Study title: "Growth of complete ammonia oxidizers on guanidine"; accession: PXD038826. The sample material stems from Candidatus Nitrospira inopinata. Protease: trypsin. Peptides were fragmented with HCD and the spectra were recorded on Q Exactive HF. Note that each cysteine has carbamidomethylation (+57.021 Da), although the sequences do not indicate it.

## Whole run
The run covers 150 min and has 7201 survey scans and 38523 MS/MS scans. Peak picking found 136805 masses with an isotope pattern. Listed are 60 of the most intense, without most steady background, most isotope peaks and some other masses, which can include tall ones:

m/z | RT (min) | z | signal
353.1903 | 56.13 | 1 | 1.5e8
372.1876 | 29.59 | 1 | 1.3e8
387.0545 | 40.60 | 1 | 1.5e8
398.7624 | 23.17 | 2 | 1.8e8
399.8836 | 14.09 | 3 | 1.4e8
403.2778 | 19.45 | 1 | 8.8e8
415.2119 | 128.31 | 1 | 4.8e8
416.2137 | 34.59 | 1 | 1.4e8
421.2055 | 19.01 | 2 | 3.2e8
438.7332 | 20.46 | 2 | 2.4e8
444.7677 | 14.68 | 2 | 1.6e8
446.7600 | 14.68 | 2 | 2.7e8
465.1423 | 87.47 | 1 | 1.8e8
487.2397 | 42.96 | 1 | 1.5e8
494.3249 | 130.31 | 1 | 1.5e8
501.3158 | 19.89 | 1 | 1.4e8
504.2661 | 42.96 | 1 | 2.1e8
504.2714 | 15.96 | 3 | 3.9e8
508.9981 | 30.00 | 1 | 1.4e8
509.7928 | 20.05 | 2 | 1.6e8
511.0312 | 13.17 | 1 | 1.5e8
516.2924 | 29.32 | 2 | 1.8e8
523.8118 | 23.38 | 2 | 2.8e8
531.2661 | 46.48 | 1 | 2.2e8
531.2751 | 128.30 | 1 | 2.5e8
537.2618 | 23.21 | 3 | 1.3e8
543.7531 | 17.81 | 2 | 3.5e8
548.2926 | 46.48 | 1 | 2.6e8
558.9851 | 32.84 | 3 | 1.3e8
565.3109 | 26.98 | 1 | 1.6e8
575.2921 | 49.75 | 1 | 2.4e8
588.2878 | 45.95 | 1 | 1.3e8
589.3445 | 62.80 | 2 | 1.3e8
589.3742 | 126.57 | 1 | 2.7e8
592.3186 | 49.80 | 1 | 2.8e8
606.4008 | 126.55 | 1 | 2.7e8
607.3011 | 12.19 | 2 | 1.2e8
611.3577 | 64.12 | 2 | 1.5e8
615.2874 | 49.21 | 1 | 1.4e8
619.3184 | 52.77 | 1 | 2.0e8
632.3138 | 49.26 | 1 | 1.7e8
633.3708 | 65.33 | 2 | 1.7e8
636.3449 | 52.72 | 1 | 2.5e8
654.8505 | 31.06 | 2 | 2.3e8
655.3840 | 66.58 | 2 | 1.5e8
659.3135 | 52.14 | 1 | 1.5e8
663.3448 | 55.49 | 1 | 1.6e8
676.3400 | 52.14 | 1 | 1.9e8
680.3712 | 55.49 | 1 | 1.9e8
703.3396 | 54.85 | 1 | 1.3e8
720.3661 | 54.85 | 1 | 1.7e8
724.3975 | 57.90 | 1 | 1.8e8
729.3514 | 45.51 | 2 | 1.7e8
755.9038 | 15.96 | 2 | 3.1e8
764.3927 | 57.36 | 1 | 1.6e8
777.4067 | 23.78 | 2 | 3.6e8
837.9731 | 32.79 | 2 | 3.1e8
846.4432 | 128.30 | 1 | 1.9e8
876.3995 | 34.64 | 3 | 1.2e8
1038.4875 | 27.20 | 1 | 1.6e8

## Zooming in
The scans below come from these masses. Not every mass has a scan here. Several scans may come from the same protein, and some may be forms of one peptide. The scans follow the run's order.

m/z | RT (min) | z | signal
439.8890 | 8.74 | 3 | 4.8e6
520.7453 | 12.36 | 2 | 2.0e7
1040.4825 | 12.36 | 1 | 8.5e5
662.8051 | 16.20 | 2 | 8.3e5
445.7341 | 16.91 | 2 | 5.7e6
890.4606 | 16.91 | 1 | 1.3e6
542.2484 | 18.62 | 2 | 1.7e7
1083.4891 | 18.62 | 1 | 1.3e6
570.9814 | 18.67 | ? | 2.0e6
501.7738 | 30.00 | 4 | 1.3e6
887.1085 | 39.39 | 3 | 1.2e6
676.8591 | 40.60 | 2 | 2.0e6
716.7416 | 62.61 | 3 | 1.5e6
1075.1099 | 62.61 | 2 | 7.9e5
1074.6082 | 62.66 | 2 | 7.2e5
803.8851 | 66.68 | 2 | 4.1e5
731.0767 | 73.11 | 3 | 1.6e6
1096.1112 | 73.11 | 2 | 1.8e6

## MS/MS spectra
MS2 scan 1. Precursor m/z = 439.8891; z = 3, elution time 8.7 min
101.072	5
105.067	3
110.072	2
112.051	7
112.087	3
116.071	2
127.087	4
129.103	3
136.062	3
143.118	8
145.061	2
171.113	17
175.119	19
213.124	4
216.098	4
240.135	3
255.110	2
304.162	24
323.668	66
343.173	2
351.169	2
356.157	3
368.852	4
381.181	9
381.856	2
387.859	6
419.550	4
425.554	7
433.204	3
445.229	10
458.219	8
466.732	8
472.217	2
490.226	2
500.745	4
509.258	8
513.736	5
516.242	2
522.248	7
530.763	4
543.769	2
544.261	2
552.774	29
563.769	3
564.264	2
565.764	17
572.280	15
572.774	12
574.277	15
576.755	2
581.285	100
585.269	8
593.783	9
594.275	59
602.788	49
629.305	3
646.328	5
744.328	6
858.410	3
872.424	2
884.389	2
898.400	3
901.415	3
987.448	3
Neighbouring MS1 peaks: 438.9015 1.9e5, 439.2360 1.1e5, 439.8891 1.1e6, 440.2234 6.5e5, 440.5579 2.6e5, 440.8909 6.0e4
What it could be:
1. LGSQK[Carbamyl]DGREER, 80%
2. something else, 20%
From: CBS domain-containing protein (NITINOP_1780, A0A0S4KQN3, Candidatus Nitrospira), if the peptide is right
Annotation:
101.072	5	imm Q
105.067	3	?
110.072	2	?
112.051	7	?
112.087	3	imm R-NH3
116.071	2	?
127.087	4	?
129.103	3	?
136.062	3	?
143.118	8	a2
145.061	2	int. GS
171.113	17	b2
175.119	19	y1
213.124	4	?
216.098	4	int. SQ
240.135	3	b3-H2O
255.110	2	?
304.162	24	y2
323.668	66	y5^2
343.173	2	int. GRE
351.169	2	?
356.157	3	?
368.852	4	?
381.181	9	y6^2
381.856	2	?
387.859	6	?
419.550	4	?
425.554	7	?
433.204	3	y3
445.229	10	?
458.219	8	y7-NH3^2
466.732	8	y7^2
472.217	2	int. QK[Carbamyl]DG
490.226	2	?
500.745	4	?
509.258	8	?
513.736	5	?
516.242	2	?
522.248	7	y8-NH3^2
530.763	4	y8^2
543.769	2	?
544.261	2	?
552.774	29	?
563.769	3	?
564.264	2	?
565.764	17	y9-NH3^2
572.280	15	b10^2
572.774	12	?
574.277	15	y9^2
576.755	2	?
581.285	100	?
585.269	8	?
593.783	9	y10-H2O^2
594.275	59	y10-NH3^2
602.788	49	y10^2
629.305	3	y5-NH3
646.328	5	y5
744.328	6	y6-NH3
858.410	3	?
872.424	2	?
884.389	2	?
898.400	3	?
901.415	3	?
987.448	3	?

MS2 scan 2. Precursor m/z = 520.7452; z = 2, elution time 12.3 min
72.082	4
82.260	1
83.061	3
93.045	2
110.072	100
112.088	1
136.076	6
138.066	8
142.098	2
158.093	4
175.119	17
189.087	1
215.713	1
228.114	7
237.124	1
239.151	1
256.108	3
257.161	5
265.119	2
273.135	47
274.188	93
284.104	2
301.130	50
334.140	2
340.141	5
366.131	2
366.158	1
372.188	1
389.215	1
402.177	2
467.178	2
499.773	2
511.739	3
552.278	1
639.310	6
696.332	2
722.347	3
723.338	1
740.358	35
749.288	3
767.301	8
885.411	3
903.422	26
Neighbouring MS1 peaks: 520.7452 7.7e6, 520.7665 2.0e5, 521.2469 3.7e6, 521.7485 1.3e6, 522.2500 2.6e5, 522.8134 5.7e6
What it could be:
1. HYTSYDVR, 99%
From: CBS domain-containing protein (NITINOP_1780, A0A0S4KQN3, Candidatus Nitrospira)
Annotation:
72.082	4	imm V
82.260	1	?
83.061	3	?
93.045	2	?
110.072	100	imm H
112.088	1	imm R-NH3
136.076	6	imm Y
138.066	8	?
142.098	2	?
158.093	4	y1-NH3
175.119	17	y1
189.087	1	int. TS
215.713	1	?
228.114	7	?
237.124	1	int. YT-CO
239.151	1	?
256.108	3	?
257.161	5	y2-NH3
265.119	2	int. YT
273.135	47	a2
274.188	93	y2
284.104	2	?
301.130	50	b2
334.140	2	?
340.141	5	?
366.131	2	int. SYD
366.158	1	?
372.188	1	y3-NH3
389.215	1	y3
402.177	2	b3
467.178	2	int. TSYD
499.773	2	?
511.739	3	precursor-H2O^2
552.278	1	y4
639.310	6	y5
696.332	2	?
722.347	3	y6-H2O
723.338	1	y6-NH3
740.358	35	y6
749.288	3	b6-H2O
767.301	8	b6
885.411	3	y7-H2O
903.422	26	y7

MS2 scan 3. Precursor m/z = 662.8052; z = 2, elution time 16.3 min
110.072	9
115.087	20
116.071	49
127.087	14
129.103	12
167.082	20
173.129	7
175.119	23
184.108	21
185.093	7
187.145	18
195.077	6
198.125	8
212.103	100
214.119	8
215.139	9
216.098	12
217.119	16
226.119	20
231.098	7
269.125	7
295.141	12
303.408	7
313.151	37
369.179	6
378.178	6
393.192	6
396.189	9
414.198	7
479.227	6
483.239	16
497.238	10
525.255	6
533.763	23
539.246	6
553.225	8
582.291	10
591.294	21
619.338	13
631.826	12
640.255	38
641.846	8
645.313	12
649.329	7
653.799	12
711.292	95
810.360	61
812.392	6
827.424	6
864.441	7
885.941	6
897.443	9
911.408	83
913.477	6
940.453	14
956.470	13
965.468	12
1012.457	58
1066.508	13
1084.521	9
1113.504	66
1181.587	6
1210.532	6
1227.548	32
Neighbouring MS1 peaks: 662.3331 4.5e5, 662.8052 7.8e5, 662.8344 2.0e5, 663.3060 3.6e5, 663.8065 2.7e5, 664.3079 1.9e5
What it could be:
1. PNTTTVASCMSR, 99%
From: CBS domain-containing protein (NITINOP_1780, A0A0S4KQN3, Candidatus Nitrospira)
Annotation:
110.072	9	?
115.087	20	?
116.071	49	?
127.087	14	?
129.103	12	?
167.082	20	?
173.129	7	?
175.119	23	y1
184.108	21	a2
185.093	7	?
187.145	18	?
195.077	6	b2-NH3
198.125	8	?
212.103	100	b2
214.119	8	?
215.139	9	?
216.098	12	int. NT
217.119	16	?
226.119	20	?
231.098	7	?
269.125	7	?
295.141	12	b3-H2O
303.408	7	?
313.151	37	b3
369.179	6	?
378.178	6	?
393.192	6	y3
396.189	9	b4-H2O
414.198	7	b4
479.227	6	?
483.239	16	?
497.238	10	b5-H2O
525.255	6	?
533.763	23	?
539.246	6	?
553.225	8	y4
582.291	10	?
591.294	21	?
619.338	13	?
631.826	12	?
640.255	38	y5
641.846	8	?
645.313	12	?
649.329	7	?
653.799	12	precursor-H2O^2
711.292	95	y6
810.360	61	y7
812.392	6	?
827.424	6	?
864.441	7	?
885.941	6	?
897.443	9	?
911.408	83	y8
913.477	6	?
940.453	14	?
956.470	13	?
965.468	12	?
1012.457	58	y9
1066.508	13	?
1084.521	9	?
1113.504	66	y10
1181.587	6	?
1210.532	6	y11-NH3
1227.548	32	y11

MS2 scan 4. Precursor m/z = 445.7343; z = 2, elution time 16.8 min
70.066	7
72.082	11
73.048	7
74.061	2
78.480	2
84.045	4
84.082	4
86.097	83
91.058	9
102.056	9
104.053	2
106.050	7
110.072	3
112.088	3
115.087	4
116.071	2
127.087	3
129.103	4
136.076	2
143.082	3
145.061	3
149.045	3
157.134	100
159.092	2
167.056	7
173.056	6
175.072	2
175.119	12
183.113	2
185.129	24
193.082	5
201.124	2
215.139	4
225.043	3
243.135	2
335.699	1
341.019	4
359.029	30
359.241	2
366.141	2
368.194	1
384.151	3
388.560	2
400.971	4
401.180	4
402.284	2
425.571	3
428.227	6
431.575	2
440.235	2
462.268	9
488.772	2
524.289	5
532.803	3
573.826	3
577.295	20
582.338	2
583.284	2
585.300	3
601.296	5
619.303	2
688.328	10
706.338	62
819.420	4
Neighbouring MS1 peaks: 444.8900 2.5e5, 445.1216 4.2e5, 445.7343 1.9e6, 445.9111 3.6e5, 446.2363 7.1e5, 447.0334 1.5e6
What it could be:
1. ALEDRLSS, 99%
From: CBS domain-containing protein (NITINOP_1780, A0A0S4KQN3, Candidatus Nitrospira)
Annotation:
70.066	7	?
72.082	11	?
73.048	7	?
74.061	2	?
78.480	2	?
84.045	4	imm E-H2O
84.082	4	?
86.097	83	imm L/I
91.058	9	?
102.056	9	imm E
104.053	2	?
106.050	7	y1
110.072	3	?
112.088	3	imm R-NH3
115.087	4	?
116.071	2	?
127.087	3	?
129.103	4	?
136.076	2	?
143.082	3	?
145.061	3	?
149.045	3	?
157.134	100	a2
159.092	2	?
167.056	7	?
173.056	6	?
175.072	2	y2-H2O
175.119	12	?
183.113	2	int. LS-H2O
185.129	24	b2
193.082	5	y2
201.124	2	int. LS
215.139	4	int. LE-CO
225.043	3	?
243.135	2	int. LE
335.699	1	?
341.019	4	?
359.029	30	?
359.241	2	?
366.141	2	?
368.194	1	?
384.151	3	?
388.560	2	?
400.971	4	?
401.180	4	int. EDR
402.284	2	?
425.571	3	?
428.227	6	?
431.575	2	?
440.235	2	?
462.268	9	y4
488.772	2	?
524.289	5	?
532.803	3	?
573.826	3	?
577.295	20	y5
582.338	2	?
583.284	2	?
585.300	3	b5
601.296	5	?
619.303	2	?
688.328	10	y6-H2O
706.338	62	y6
819.420	4	y7

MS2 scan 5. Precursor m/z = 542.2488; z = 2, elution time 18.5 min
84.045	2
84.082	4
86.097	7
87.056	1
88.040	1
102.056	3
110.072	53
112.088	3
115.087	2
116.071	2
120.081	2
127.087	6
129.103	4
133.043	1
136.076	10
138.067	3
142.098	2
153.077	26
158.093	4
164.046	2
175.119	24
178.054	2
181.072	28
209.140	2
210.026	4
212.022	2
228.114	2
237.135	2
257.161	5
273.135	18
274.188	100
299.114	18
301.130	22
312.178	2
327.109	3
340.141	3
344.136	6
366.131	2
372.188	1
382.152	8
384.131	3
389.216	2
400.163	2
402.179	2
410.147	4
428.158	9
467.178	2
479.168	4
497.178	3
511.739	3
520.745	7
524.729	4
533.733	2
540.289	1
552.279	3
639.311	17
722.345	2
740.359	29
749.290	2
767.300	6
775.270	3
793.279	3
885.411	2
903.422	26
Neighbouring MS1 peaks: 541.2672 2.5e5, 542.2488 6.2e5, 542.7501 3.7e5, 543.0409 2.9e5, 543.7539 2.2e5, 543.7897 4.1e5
Relative to scan 2, the neutral mass is about 43.01 Da heavier. Shared peaks include that scan's y1, y2, y3, y4, y5, y6 and y7. Moved by the same mass: that scan's b2 to 344.14.
What it could be:
1. [Carbamyl]-HYTSYDVR, 90%
From: CBS domain-containing protein (NITINOP_1780, A0A0S4KQN3, Candidatus Nitrospira)
Annotation:
84.045	2	?
84.082	4	?
86.097	7	?
87.056	1	?
88.040	1	imm D
102.056	3	?
110.072	53	imm H
112.088	3	imm R-NH3
115.087	2	?
116.071	2	?
120.081	2	?
127.087	6	?
129.103	4	?
133.043	1	?
136.076	10	imm Y
138.067	3	?
142.098	2	?
153.077	26	a1
158.093	4	y1-NH3
164.046	2	?
175.119	24	y1
178.054	2	?
181.072	28	b1
209.140	2	?
210.026	4	?
212.022	2	?
228.114	2	?
237.135	2	?
257.161	5	y2-NH3
273.135	18	?
274.188	100	y2
299.114	18	?
301.130	22	?
312.178	2	?
327.109	3	?
340.141	3	?
344.136	6	b2
366.131	2	int. SYD
372.188	1	y3-NH3
382.152	8	?
384.131	3	?
389.216	2	y3
400.163	2	?
402.179	2	?
410.147	4	?
428.158	9	?
467.178	2	int. TSYD
479.168	4	?
497.178	3	?
511.739	3	?
520.745	7	?
524.729	4	?
533.733	2	precursor-NH3^2
540.289	1	?
552.279	3	y4
639.311	17	y5
722.345	2	y6-H2O
740.359	29	y6
749.290	2	?
767.300	6	?
775.270	3	?
793.279	3	?
885.411	2	y7-H2O
903.422	26	y7

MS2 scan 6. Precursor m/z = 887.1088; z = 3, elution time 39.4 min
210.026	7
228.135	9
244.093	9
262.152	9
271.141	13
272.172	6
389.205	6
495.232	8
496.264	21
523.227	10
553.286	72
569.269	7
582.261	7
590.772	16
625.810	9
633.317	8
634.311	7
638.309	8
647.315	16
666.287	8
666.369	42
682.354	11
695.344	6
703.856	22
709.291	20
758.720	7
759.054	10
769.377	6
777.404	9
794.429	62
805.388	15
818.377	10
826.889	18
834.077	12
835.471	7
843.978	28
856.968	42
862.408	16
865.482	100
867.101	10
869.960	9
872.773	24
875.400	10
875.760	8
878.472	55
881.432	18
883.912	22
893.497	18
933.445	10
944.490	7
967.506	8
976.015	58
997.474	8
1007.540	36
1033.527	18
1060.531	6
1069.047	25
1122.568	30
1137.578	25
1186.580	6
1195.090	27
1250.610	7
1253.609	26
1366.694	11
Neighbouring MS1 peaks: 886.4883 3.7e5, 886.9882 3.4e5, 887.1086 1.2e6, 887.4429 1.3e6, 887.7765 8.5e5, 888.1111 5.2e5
What it could be: not identified

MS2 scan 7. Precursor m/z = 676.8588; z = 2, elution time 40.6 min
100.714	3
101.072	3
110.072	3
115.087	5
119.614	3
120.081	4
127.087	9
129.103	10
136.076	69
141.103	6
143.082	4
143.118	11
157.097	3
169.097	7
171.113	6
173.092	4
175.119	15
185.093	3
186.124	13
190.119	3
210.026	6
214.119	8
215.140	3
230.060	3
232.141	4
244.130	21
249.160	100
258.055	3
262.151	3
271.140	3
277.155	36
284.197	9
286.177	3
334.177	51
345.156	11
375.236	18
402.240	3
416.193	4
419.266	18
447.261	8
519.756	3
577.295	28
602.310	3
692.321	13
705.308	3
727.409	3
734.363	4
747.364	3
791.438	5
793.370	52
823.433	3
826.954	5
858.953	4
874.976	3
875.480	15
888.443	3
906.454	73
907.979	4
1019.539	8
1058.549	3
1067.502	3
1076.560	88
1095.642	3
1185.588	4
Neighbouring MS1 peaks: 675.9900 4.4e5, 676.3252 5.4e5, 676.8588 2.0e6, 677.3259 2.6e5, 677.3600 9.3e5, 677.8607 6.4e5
What it could be:
1. YIGIITDSDLSR, 99%
From: CBS domain-containing protein (NITINOP_1780, A0A0S4KQN3, Candidatus Nitrospira)
Annotation:
100.714	3	?
101.072	3	?
110.072	3	?
115.087	5	?
119.614	3	?
120.081	4	?
127.087	9	?
129.103	10	?
136.076	69	imm Y
141.103	6	?
143.082	4	?
143.118	11	int. IG-CO
157.097	3	?
169.097	7	?
171.113	6	int. IG
173.092	4	?
175.119	15	y1
185.093	3	?
186.124	13	?
190.119	3	?
210.026	6	?
214.119	8	?
215.140	3	int. IT
230.060	3	?
232.141	4	?
244.130	21	?
249.160	100	a2
258.055	3	?
262.151	3	y2
271.140	3	?
277.155	36	b2
284.197	9	int. IGI
286.177	3	?
334.177	51	b3
345.156	11	?
375.236	18	y3
402.240	3	?
416.193	4	?
419.266	18	a4
447.261	8	b4
519.756	3	?
577.295	28	y5
602.310	3	?
692.321	13	y6
705.308	3	?
727.409	3	?
734.363	4	?
747.364	3	?
791.438	5	?
793.370	52	y7
823.433	3	?
826.954	5	?
858.953	4	?
874.976	3	?
875.480	15	?
888.443	3	y8-H2O
906.454	73	y8
907.979	4	?
1019.539	8	y9
1058.549	3	y10-H2O
1067.502	3	?
1076.560	88	y10
1095.642	3	?
1185.588	4	?

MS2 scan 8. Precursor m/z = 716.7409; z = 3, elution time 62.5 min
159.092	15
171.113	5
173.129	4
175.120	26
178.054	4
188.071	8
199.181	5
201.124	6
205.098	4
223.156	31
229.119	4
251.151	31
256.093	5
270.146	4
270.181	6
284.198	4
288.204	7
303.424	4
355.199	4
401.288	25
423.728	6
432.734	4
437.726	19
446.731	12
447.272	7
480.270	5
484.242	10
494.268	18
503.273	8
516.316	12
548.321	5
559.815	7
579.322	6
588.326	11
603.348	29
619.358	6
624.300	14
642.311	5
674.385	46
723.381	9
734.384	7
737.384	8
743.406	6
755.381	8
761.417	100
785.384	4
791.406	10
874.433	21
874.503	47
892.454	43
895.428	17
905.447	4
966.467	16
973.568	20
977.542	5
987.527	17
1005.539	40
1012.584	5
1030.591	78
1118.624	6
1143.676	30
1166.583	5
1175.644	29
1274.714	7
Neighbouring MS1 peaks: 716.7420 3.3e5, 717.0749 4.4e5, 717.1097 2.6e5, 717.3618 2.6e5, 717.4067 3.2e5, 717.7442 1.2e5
What it could be:
1. HIPVTADGTIIGVLSASDLLR, 99%
From: CBS domain-containing protein (NITINOP_1780, A0A0S4KQN3, Candidatus Nitrospira)
Annotation:
159.092	15	?
171.113	5	int. IG
173.129	4	int. VT-CO
175.120	26	y1
178.054	4	?
188.071	8	?
199.181	5	?
201.124	6	int. VT
205.098	4	?
223.156	31	a2
229.119	4	int. DL
251.151	31	b2
256.093	5	?
270.146	4	?
270.181	6	int. IGV
284.198	4	int. IIG
288.204	7	y2
303.424	4	?
355.199	4	?
401.288	25	y3
423.728	6	?
432.734	4	?
437.726	19	b9-H2O^2
446.731	12	b9^2
447.272	7	b4
480.270	5	?
484.242	10	int. PVTAD
494.268	18	b10-H2O^2
503.273	8	b10^2
516.316	12	y4
548.321	5	b5
559.815	7	b11^2
579.322	6	b12-H2O^2
588.326	11	b12^2
603.348	29	y5
619.358	6	b6
624.300	14	?
642.311	5	?
674.385	46	y6
723.381	9	?
734.384	7	b7
737.384	8	?
743.406	6	y7-H2O
755.381	8	?
761.417	100	y7
785.384	4	?
791.406	10	b8
874.433	21	?
874.503	47	y8
892.454	43	b9
895.428	17	?
905.447	4	?
966.467	16	?
973.568	20	y9
977.542	5	a10
987.527	17	b10-H2O
1005.539	40	b10
1012.584	5	y10-H2O
1030.591	78	y10
1118.624	6	b11
1143.676	30	y11
1166.583	5	?
1175.644	29	b12
1274.714	7	b13

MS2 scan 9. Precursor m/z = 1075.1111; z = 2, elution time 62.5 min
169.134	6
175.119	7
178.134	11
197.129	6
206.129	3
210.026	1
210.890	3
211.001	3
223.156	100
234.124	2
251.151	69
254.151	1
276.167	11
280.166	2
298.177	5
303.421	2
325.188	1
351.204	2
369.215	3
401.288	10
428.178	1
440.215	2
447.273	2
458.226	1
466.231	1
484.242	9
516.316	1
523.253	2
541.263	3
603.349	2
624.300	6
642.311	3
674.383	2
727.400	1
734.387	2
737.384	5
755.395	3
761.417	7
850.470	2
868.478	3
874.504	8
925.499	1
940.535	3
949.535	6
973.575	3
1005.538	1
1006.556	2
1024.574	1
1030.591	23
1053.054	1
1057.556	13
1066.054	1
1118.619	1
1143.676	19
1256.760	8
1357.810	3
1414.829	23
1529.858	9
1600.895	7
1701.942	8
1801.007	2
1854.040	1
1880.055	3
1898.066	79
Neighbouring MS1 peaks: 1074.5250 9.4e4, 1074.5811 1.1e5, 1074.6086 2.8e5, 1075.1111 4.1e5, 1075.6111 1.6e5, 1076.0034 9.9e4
What it could be:
1. HIPVTADGTIIGVLSASDLLR with an M+1 precursor, 98%
From: CBS domain-containing protein (NITINOP_1780, A0A0S4KQN3, Candidatus Nitrospira)
Annotation:
169.134	6	int. PV-CO
175.119	7	y1
178.134	11	?
197.129	6	int. PV
206.129	3	?
210.026	1	?
210.890	3	?
211.001	3	?
223.156	100	a2
234.124	2	?
251.151	69	b2
254.151	1	?
276.167	11	?
280.166	2	int. PVT-H2O
298.177	5	int. PVT
303.421	2	?
325.188	1	?
351.204	2	?
369.215	3	int. PVTA
401.288	10	y3
428.178	1	?
440.215	2	?
447.273	2	b4
458.226	1	?
466.231	1	?
484.242	9	int. PVTAD
516.316	1	y4
523.253	2	?
541.263	3	int. PVTADG
603.349	2	y5
624.300	6	?
642.311	3	?
674.383	2	y6
727.400	1	?
734.387	2	b7
737.384	5	?
755.395	3	?
761.417	7	y7
850.470	2	?
868.478	3	?
874.504	8	y8
925.499	1	?
940.535	3	y19-H2O^2
949.535	6	y19^2
973.575	3	y9
1005.538	1	b10
1006.556	2	?
1024.574	1	?
1030.591	23	y10
1053.054	1	?
1057.556	13	?
1066.054	1	?
1118.619	1	b11
1143.676	19	y11
1256.760	8	y12
1357.810	3	y13
1414.829	23	y14
1529.858	9	y15
1600.895	7	y16
1701.942	8	y17
1801.007	2	y18
1854.040	1	?
1880.055	3	y19-H2O
1898.066	79	y19

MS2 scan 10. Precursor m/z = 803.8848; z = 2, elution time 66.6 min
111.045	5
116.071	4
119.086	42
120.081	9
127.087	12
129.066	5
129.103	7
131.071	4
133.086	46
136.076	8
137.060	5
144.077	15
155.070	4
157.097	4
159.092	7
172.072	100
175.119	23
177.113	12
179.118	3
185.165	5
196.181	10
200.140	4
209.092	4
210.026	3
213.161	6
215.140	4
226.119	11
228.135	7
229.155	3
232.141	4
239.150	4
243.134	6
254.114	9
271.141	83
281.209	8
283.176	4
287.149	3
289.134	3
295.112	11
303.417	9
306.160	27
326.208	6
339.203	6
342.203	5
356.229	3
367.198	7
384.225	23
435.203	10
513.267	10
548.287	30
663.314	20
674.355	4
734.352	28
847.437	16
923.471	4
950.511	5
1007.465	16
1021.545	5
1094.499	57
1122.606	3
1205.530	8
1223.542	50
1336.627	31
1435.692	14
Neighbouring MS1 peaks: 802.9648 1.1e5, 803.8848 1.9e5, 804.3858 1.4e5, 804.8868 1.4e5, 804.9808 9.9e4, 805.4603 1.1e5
What it could be:
1. [Carbamyl]-QVLESCLADLEMR, 90%
From: CBS domain-containing protein (NITINOP_1780, A0A0S4KQN3, Candidatus Nitrospira)
Annotation:
111.045	5	?
116.071	4	?
119.086	42	?
120.081	9	?
127.087	12	?
129.066	5	?
129.103	7	?
131.071	4	?
133.086	46	?
136.076	8	?
137.060	5	?
144.077	15	a1
155.070	4	?
157.097	4	?
159.092	7	?
172.072	100	b1
175.119	23	y1
177.113	12	?
179.118	3	?
185.165	5	int. VL-CO
196.181	10	?
200.140	4	?
209.092	4	?
210.026	3	?
213.161	6	int. VL
215.140	4	int. LE-CO
226.119	11	?
228.135	7	?
229.155	3	?
232.141	4	?
239.150	4	?
243.134	6	int. LE
254.114	9	b2-NH3
271.141	83	b2
281.209	8	?
283.176	4	?
287.149	3	?
289.134	3	y2-NH3
295.112	11	?
303.417	9	?
306.160	27	y2
326.208	6	?
339.203	6	?
342.203	5	int. VLE
356.229	3	a3
367.198	7	b3-NH3
384.225	23	b3
435.203	10	y3
513.267	10	b4
548.287	30	y4
663.314	20	y5
674.355	4	?
734.352	28	y6
847.437	16	y7
923.471	4	?
950.511	5	?
1007.465	16	y8
1021.545	5	?
1094.499	57	y9
1122.606	3	?
1205.530	8	y10-H2O
1223.542	50	y10
1336.627	31	y11
1435.692	14	y12

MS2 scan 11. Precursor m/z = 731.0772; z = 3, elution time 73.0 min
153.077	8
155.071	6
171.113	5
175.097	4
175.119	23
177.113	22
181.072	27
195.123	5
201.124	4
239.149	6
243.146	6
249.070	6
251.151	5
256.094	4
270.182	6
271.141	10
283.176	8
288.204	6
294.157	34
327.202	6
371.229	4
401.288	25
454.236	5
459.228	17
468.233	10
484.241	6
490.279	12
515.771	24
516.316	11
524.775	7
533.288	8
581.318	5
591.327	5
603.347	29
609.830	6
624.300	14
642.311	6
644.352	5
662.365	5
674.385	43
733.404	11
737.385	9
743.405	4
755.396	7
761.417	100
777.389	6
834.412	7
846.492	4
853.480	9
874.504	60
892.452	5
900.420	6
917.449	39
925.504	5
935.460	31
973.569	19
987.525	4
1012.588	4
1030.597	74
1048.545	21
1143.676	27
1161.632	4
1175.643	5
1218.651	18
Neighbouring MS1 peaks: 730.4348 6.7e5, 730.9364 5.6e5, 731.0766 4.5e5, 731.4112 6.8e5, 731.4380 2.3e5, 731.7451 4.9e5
Against scan 8, this peptide measures about 43.01 Da heavier. The peaks in common include scan 8's y4, y5, y6, y7, y8, y9, y10 and y11. Shifted by that mass: scan 8's b2 to 294.16, b4 to 490.28, b5 to 591.33, b6 to 662.37, b7 to 777.39.
What it could be:
1. [Carbamyl]-HIPVTADGTIIGVLSASDLLR, 75%
2. something else, 25%
From: CBS domain-containing protein (NITINOP_1780, A0A0S4KQN3, Candidatus Nitrospira), if the peptide is right
Annotation:
153.077	8	a1
155.071	6	?
171.113	5	int. IG
175.097	4	?
175.119	23	y1
177.113	22	?
181.072	27	b1
195.123	5	?
201.124	4	int. VT
239.149	6	?
243.146	6	?
249.070	6	?
251.151	5	?
256.094	4	?
270.182	6	int. IGV
271.141	10	?
283.176	8	?
288.204	6	y2
294.157	34	b2
327.202	6	?
371.229	4	int. VLSA
401.288	25	y3
454.236	5	?
459.228	17	b9-H2O^2
468.233	10	b9^2
484.241	6	int. PVTAD
490.279	12	b4
515.771	24	b10-H2O^2
516.316	11	y4
524.775	7	b10^2
533.288	8	?
581.318	5	b11^2
591.327	5	b5
603.347	29	y5
609.830	6	b12^2
624.300	14	?
642.311	6	?
644.352	5	b6-H2O
662.365	5	b6
674.385	43	y6
733.404	11	?
737.385	9	?
743.405	4	y7-H2O
755.396	7	?
761.417	100	y7
777.389	6	b7
834.412	7	b8
846.492	4	?
853.480	9	?
874.504	60	y8
892.452	5	?
900.420	6	?
917.449	39	b9-H2O
925.504	5	?
935.460	31	b9
973.569	19	y9
987.525	4	?
1012.588	4	y10-H2O
1030.597	74	y10
1048.545	21	b10
1143.676	27	y11
1161.632	4	b11
1175.643	5	?
1218.651	18	b12

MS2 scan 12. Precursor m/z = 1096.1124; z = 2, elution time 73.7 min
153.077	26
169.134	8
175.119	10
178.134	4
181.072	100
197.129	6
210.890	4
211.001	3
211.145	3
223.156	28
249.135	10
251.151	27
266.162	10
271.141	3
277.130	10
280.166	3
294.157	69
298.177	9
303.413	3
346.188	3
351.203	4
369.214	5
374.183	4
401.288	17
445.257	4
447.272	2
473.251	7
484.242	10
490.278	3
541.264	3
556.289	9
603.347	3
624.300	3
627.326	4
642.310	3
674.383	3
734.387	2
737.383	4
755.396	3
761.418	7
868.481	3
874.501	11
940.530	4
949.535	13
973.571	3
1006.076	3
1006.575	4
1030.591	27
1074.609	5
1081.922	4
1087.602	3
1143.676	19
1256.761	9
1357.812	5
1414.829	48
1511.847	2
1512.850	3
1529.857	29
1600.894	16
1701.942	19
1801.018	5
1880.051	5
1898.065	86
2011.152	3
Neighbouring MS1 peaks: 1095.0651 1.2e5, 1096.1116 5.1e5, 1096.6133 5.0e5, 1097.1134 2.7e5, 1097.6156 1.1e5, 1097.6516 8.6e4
Against scan 8, the neutral mass is about 43.01 Da heavier. Recurring here: scan 8's y3, y5, y6, y7, y8, y9, y10 and y11. Moved by the same mass: that scan's b2 to 294.16, b4 to 490.28.
What it could be:
1. [Carbamyl]-HIPVTADGTIIGVLSASDLLR, 90%
From: CBS domain-containing protein (NITINOP_1780, A0A0S4KQN3, Candidatus Nitrospira)
Annotation:
153.077	26	a1
169.134	8	int. PV-CO
175.119	10	y1
178.134	4	?
181.072	100	b1
197.129	6	int. PV
210.890	4	?
211.001	3	?
211.145	3	int. IP
223.156	28	?
249.135	10	?
251.151	27	?
266.162	10	a2
271.141	3	?
277.130	10	?
280.166	3	int. PVT-H2O
294.157	69	b2
298.177	9	int. PVT
303.413	3	?
346.188	3	?
351.203	4	?
369.214	5	int. PVTA
374.183	4	?
401.288	17	y3
445.257	4	?
447.272	2	?
473.251	7	?
484.242	10	int. PVTAD
490.278	3	b4
541.264	3	int. PVTADG
556.289	9	?
603.347	3	y5
624.300	3	?
627.326	4	?
642.310	3	?
674.383	3	y6
734.387	2	?
737.383	4	?
755.396	3	?
761.418	7	y7
868.481	3	?
874.501	11	y8
940.530	4	y19-H2O^2
949.535	13	y19^2
973.571	3	y9
1006.076	3	y20^2
1006.575	4	y20^2 13C
1030.591	27	y10
1074.609	5	?
1081.922	4	?
1087.602	3	precursor-NH3^2
1143.676	19	y11
1256.761	9	y12
1357.812	5	y13
1414.829	48	y14
1511.847	2	y15-H2O
1512.850	3	y15-H2O 13C
1529.857	29	y15
1600.894	16	y16
1701.942	19	y17
1801.018	5	y18
1880.051	5	y19-H2O
1898.065	86	y19
2011.152	3	y20

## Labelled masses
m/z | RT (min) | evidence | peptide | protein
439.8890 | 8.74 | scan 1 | LGSQK[Carbamyl]DGREER (uncertain) | CBS domain-containing protein (A0A0S4KQN3), if the peptide is right
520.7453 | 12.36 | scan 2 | HYTSYDVR | CBS domain-containing protein (A0A0S4KQN3)
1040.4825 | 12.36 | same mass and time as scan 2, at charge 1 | HYTSYDVR | CBS domain-containing protein (A0A0S4KQN3)
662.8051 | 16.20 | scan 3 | PNTTTVASCMSR | CBS domain-containing protein (A0A0S4KQN3)
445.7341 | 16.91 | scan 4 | ALEDRLSS | CBS domain-containing protein (A0A0S4KQN3)
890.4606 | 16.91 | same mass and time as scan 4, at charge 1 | ALEDRLSS | CBS domain-containing protein (A0A0S4KQN3)
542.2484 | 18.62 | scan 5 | [Carbamyl]-HYTSYDVR | CBS domain-containing protein (A0A0S4KQN3)
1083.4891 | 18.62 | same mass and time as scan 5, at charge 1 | [Carbamyl]-HYTSYDVR | CBS domain-containing protein (A0A0S4KQN3)
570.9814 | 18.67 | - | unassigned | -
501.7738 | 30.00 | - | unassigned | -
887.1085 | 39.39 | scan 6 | unassigned | -
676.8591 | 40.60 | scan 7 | YIGIITDSDLSR | CBS domain-containing protein (A0A0S4KQN3)
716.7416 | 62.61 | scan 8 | HIPVTADGTIIGVLSASDLLR | CBS domain-containing protein (A0A0S4KQN3)
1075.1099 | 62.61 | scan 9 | HIPVTADGTIIGVLSASDLLR with an M+1 precursor | CBS domain-containing protein (A0A0S4KQN3)
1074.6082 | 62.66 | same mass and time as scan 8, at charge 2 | HIPVTADGTIIGVLSASDLLR | CBS domain-containing protein (A0A0S4KQN3)
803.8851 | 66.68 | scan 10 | [Carbamyl]-QVLESCLADLEMR | CBS domain-containing protein (A0A0S4KQN3)
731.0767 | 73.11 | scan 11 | [Carbamyl]-HIPVTADGTIIGVLSASDLLR (uncertain) | CBS domain-containing protein (A0A0S4KQN3), if the peptide is right
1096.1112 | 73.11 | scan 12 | [Carbamyl]-HIPVTADGTIIGVLSASDLLR | CBS domain-containing protein (A0A0S4KQN3)

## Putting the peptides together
- Scans 2, 3, 4, 5, 7, 8, 9, 10 and 12: 6 peptides of CBS domain-containing protein (NITINOP_1780, A0A0S4KQN3, Candidatus Nitrospira). These scans cover residues 100-112, 135-142, 173-184, 193-204 and 229-257 of its 257 residues. Scans 1 and 11 may belong here too.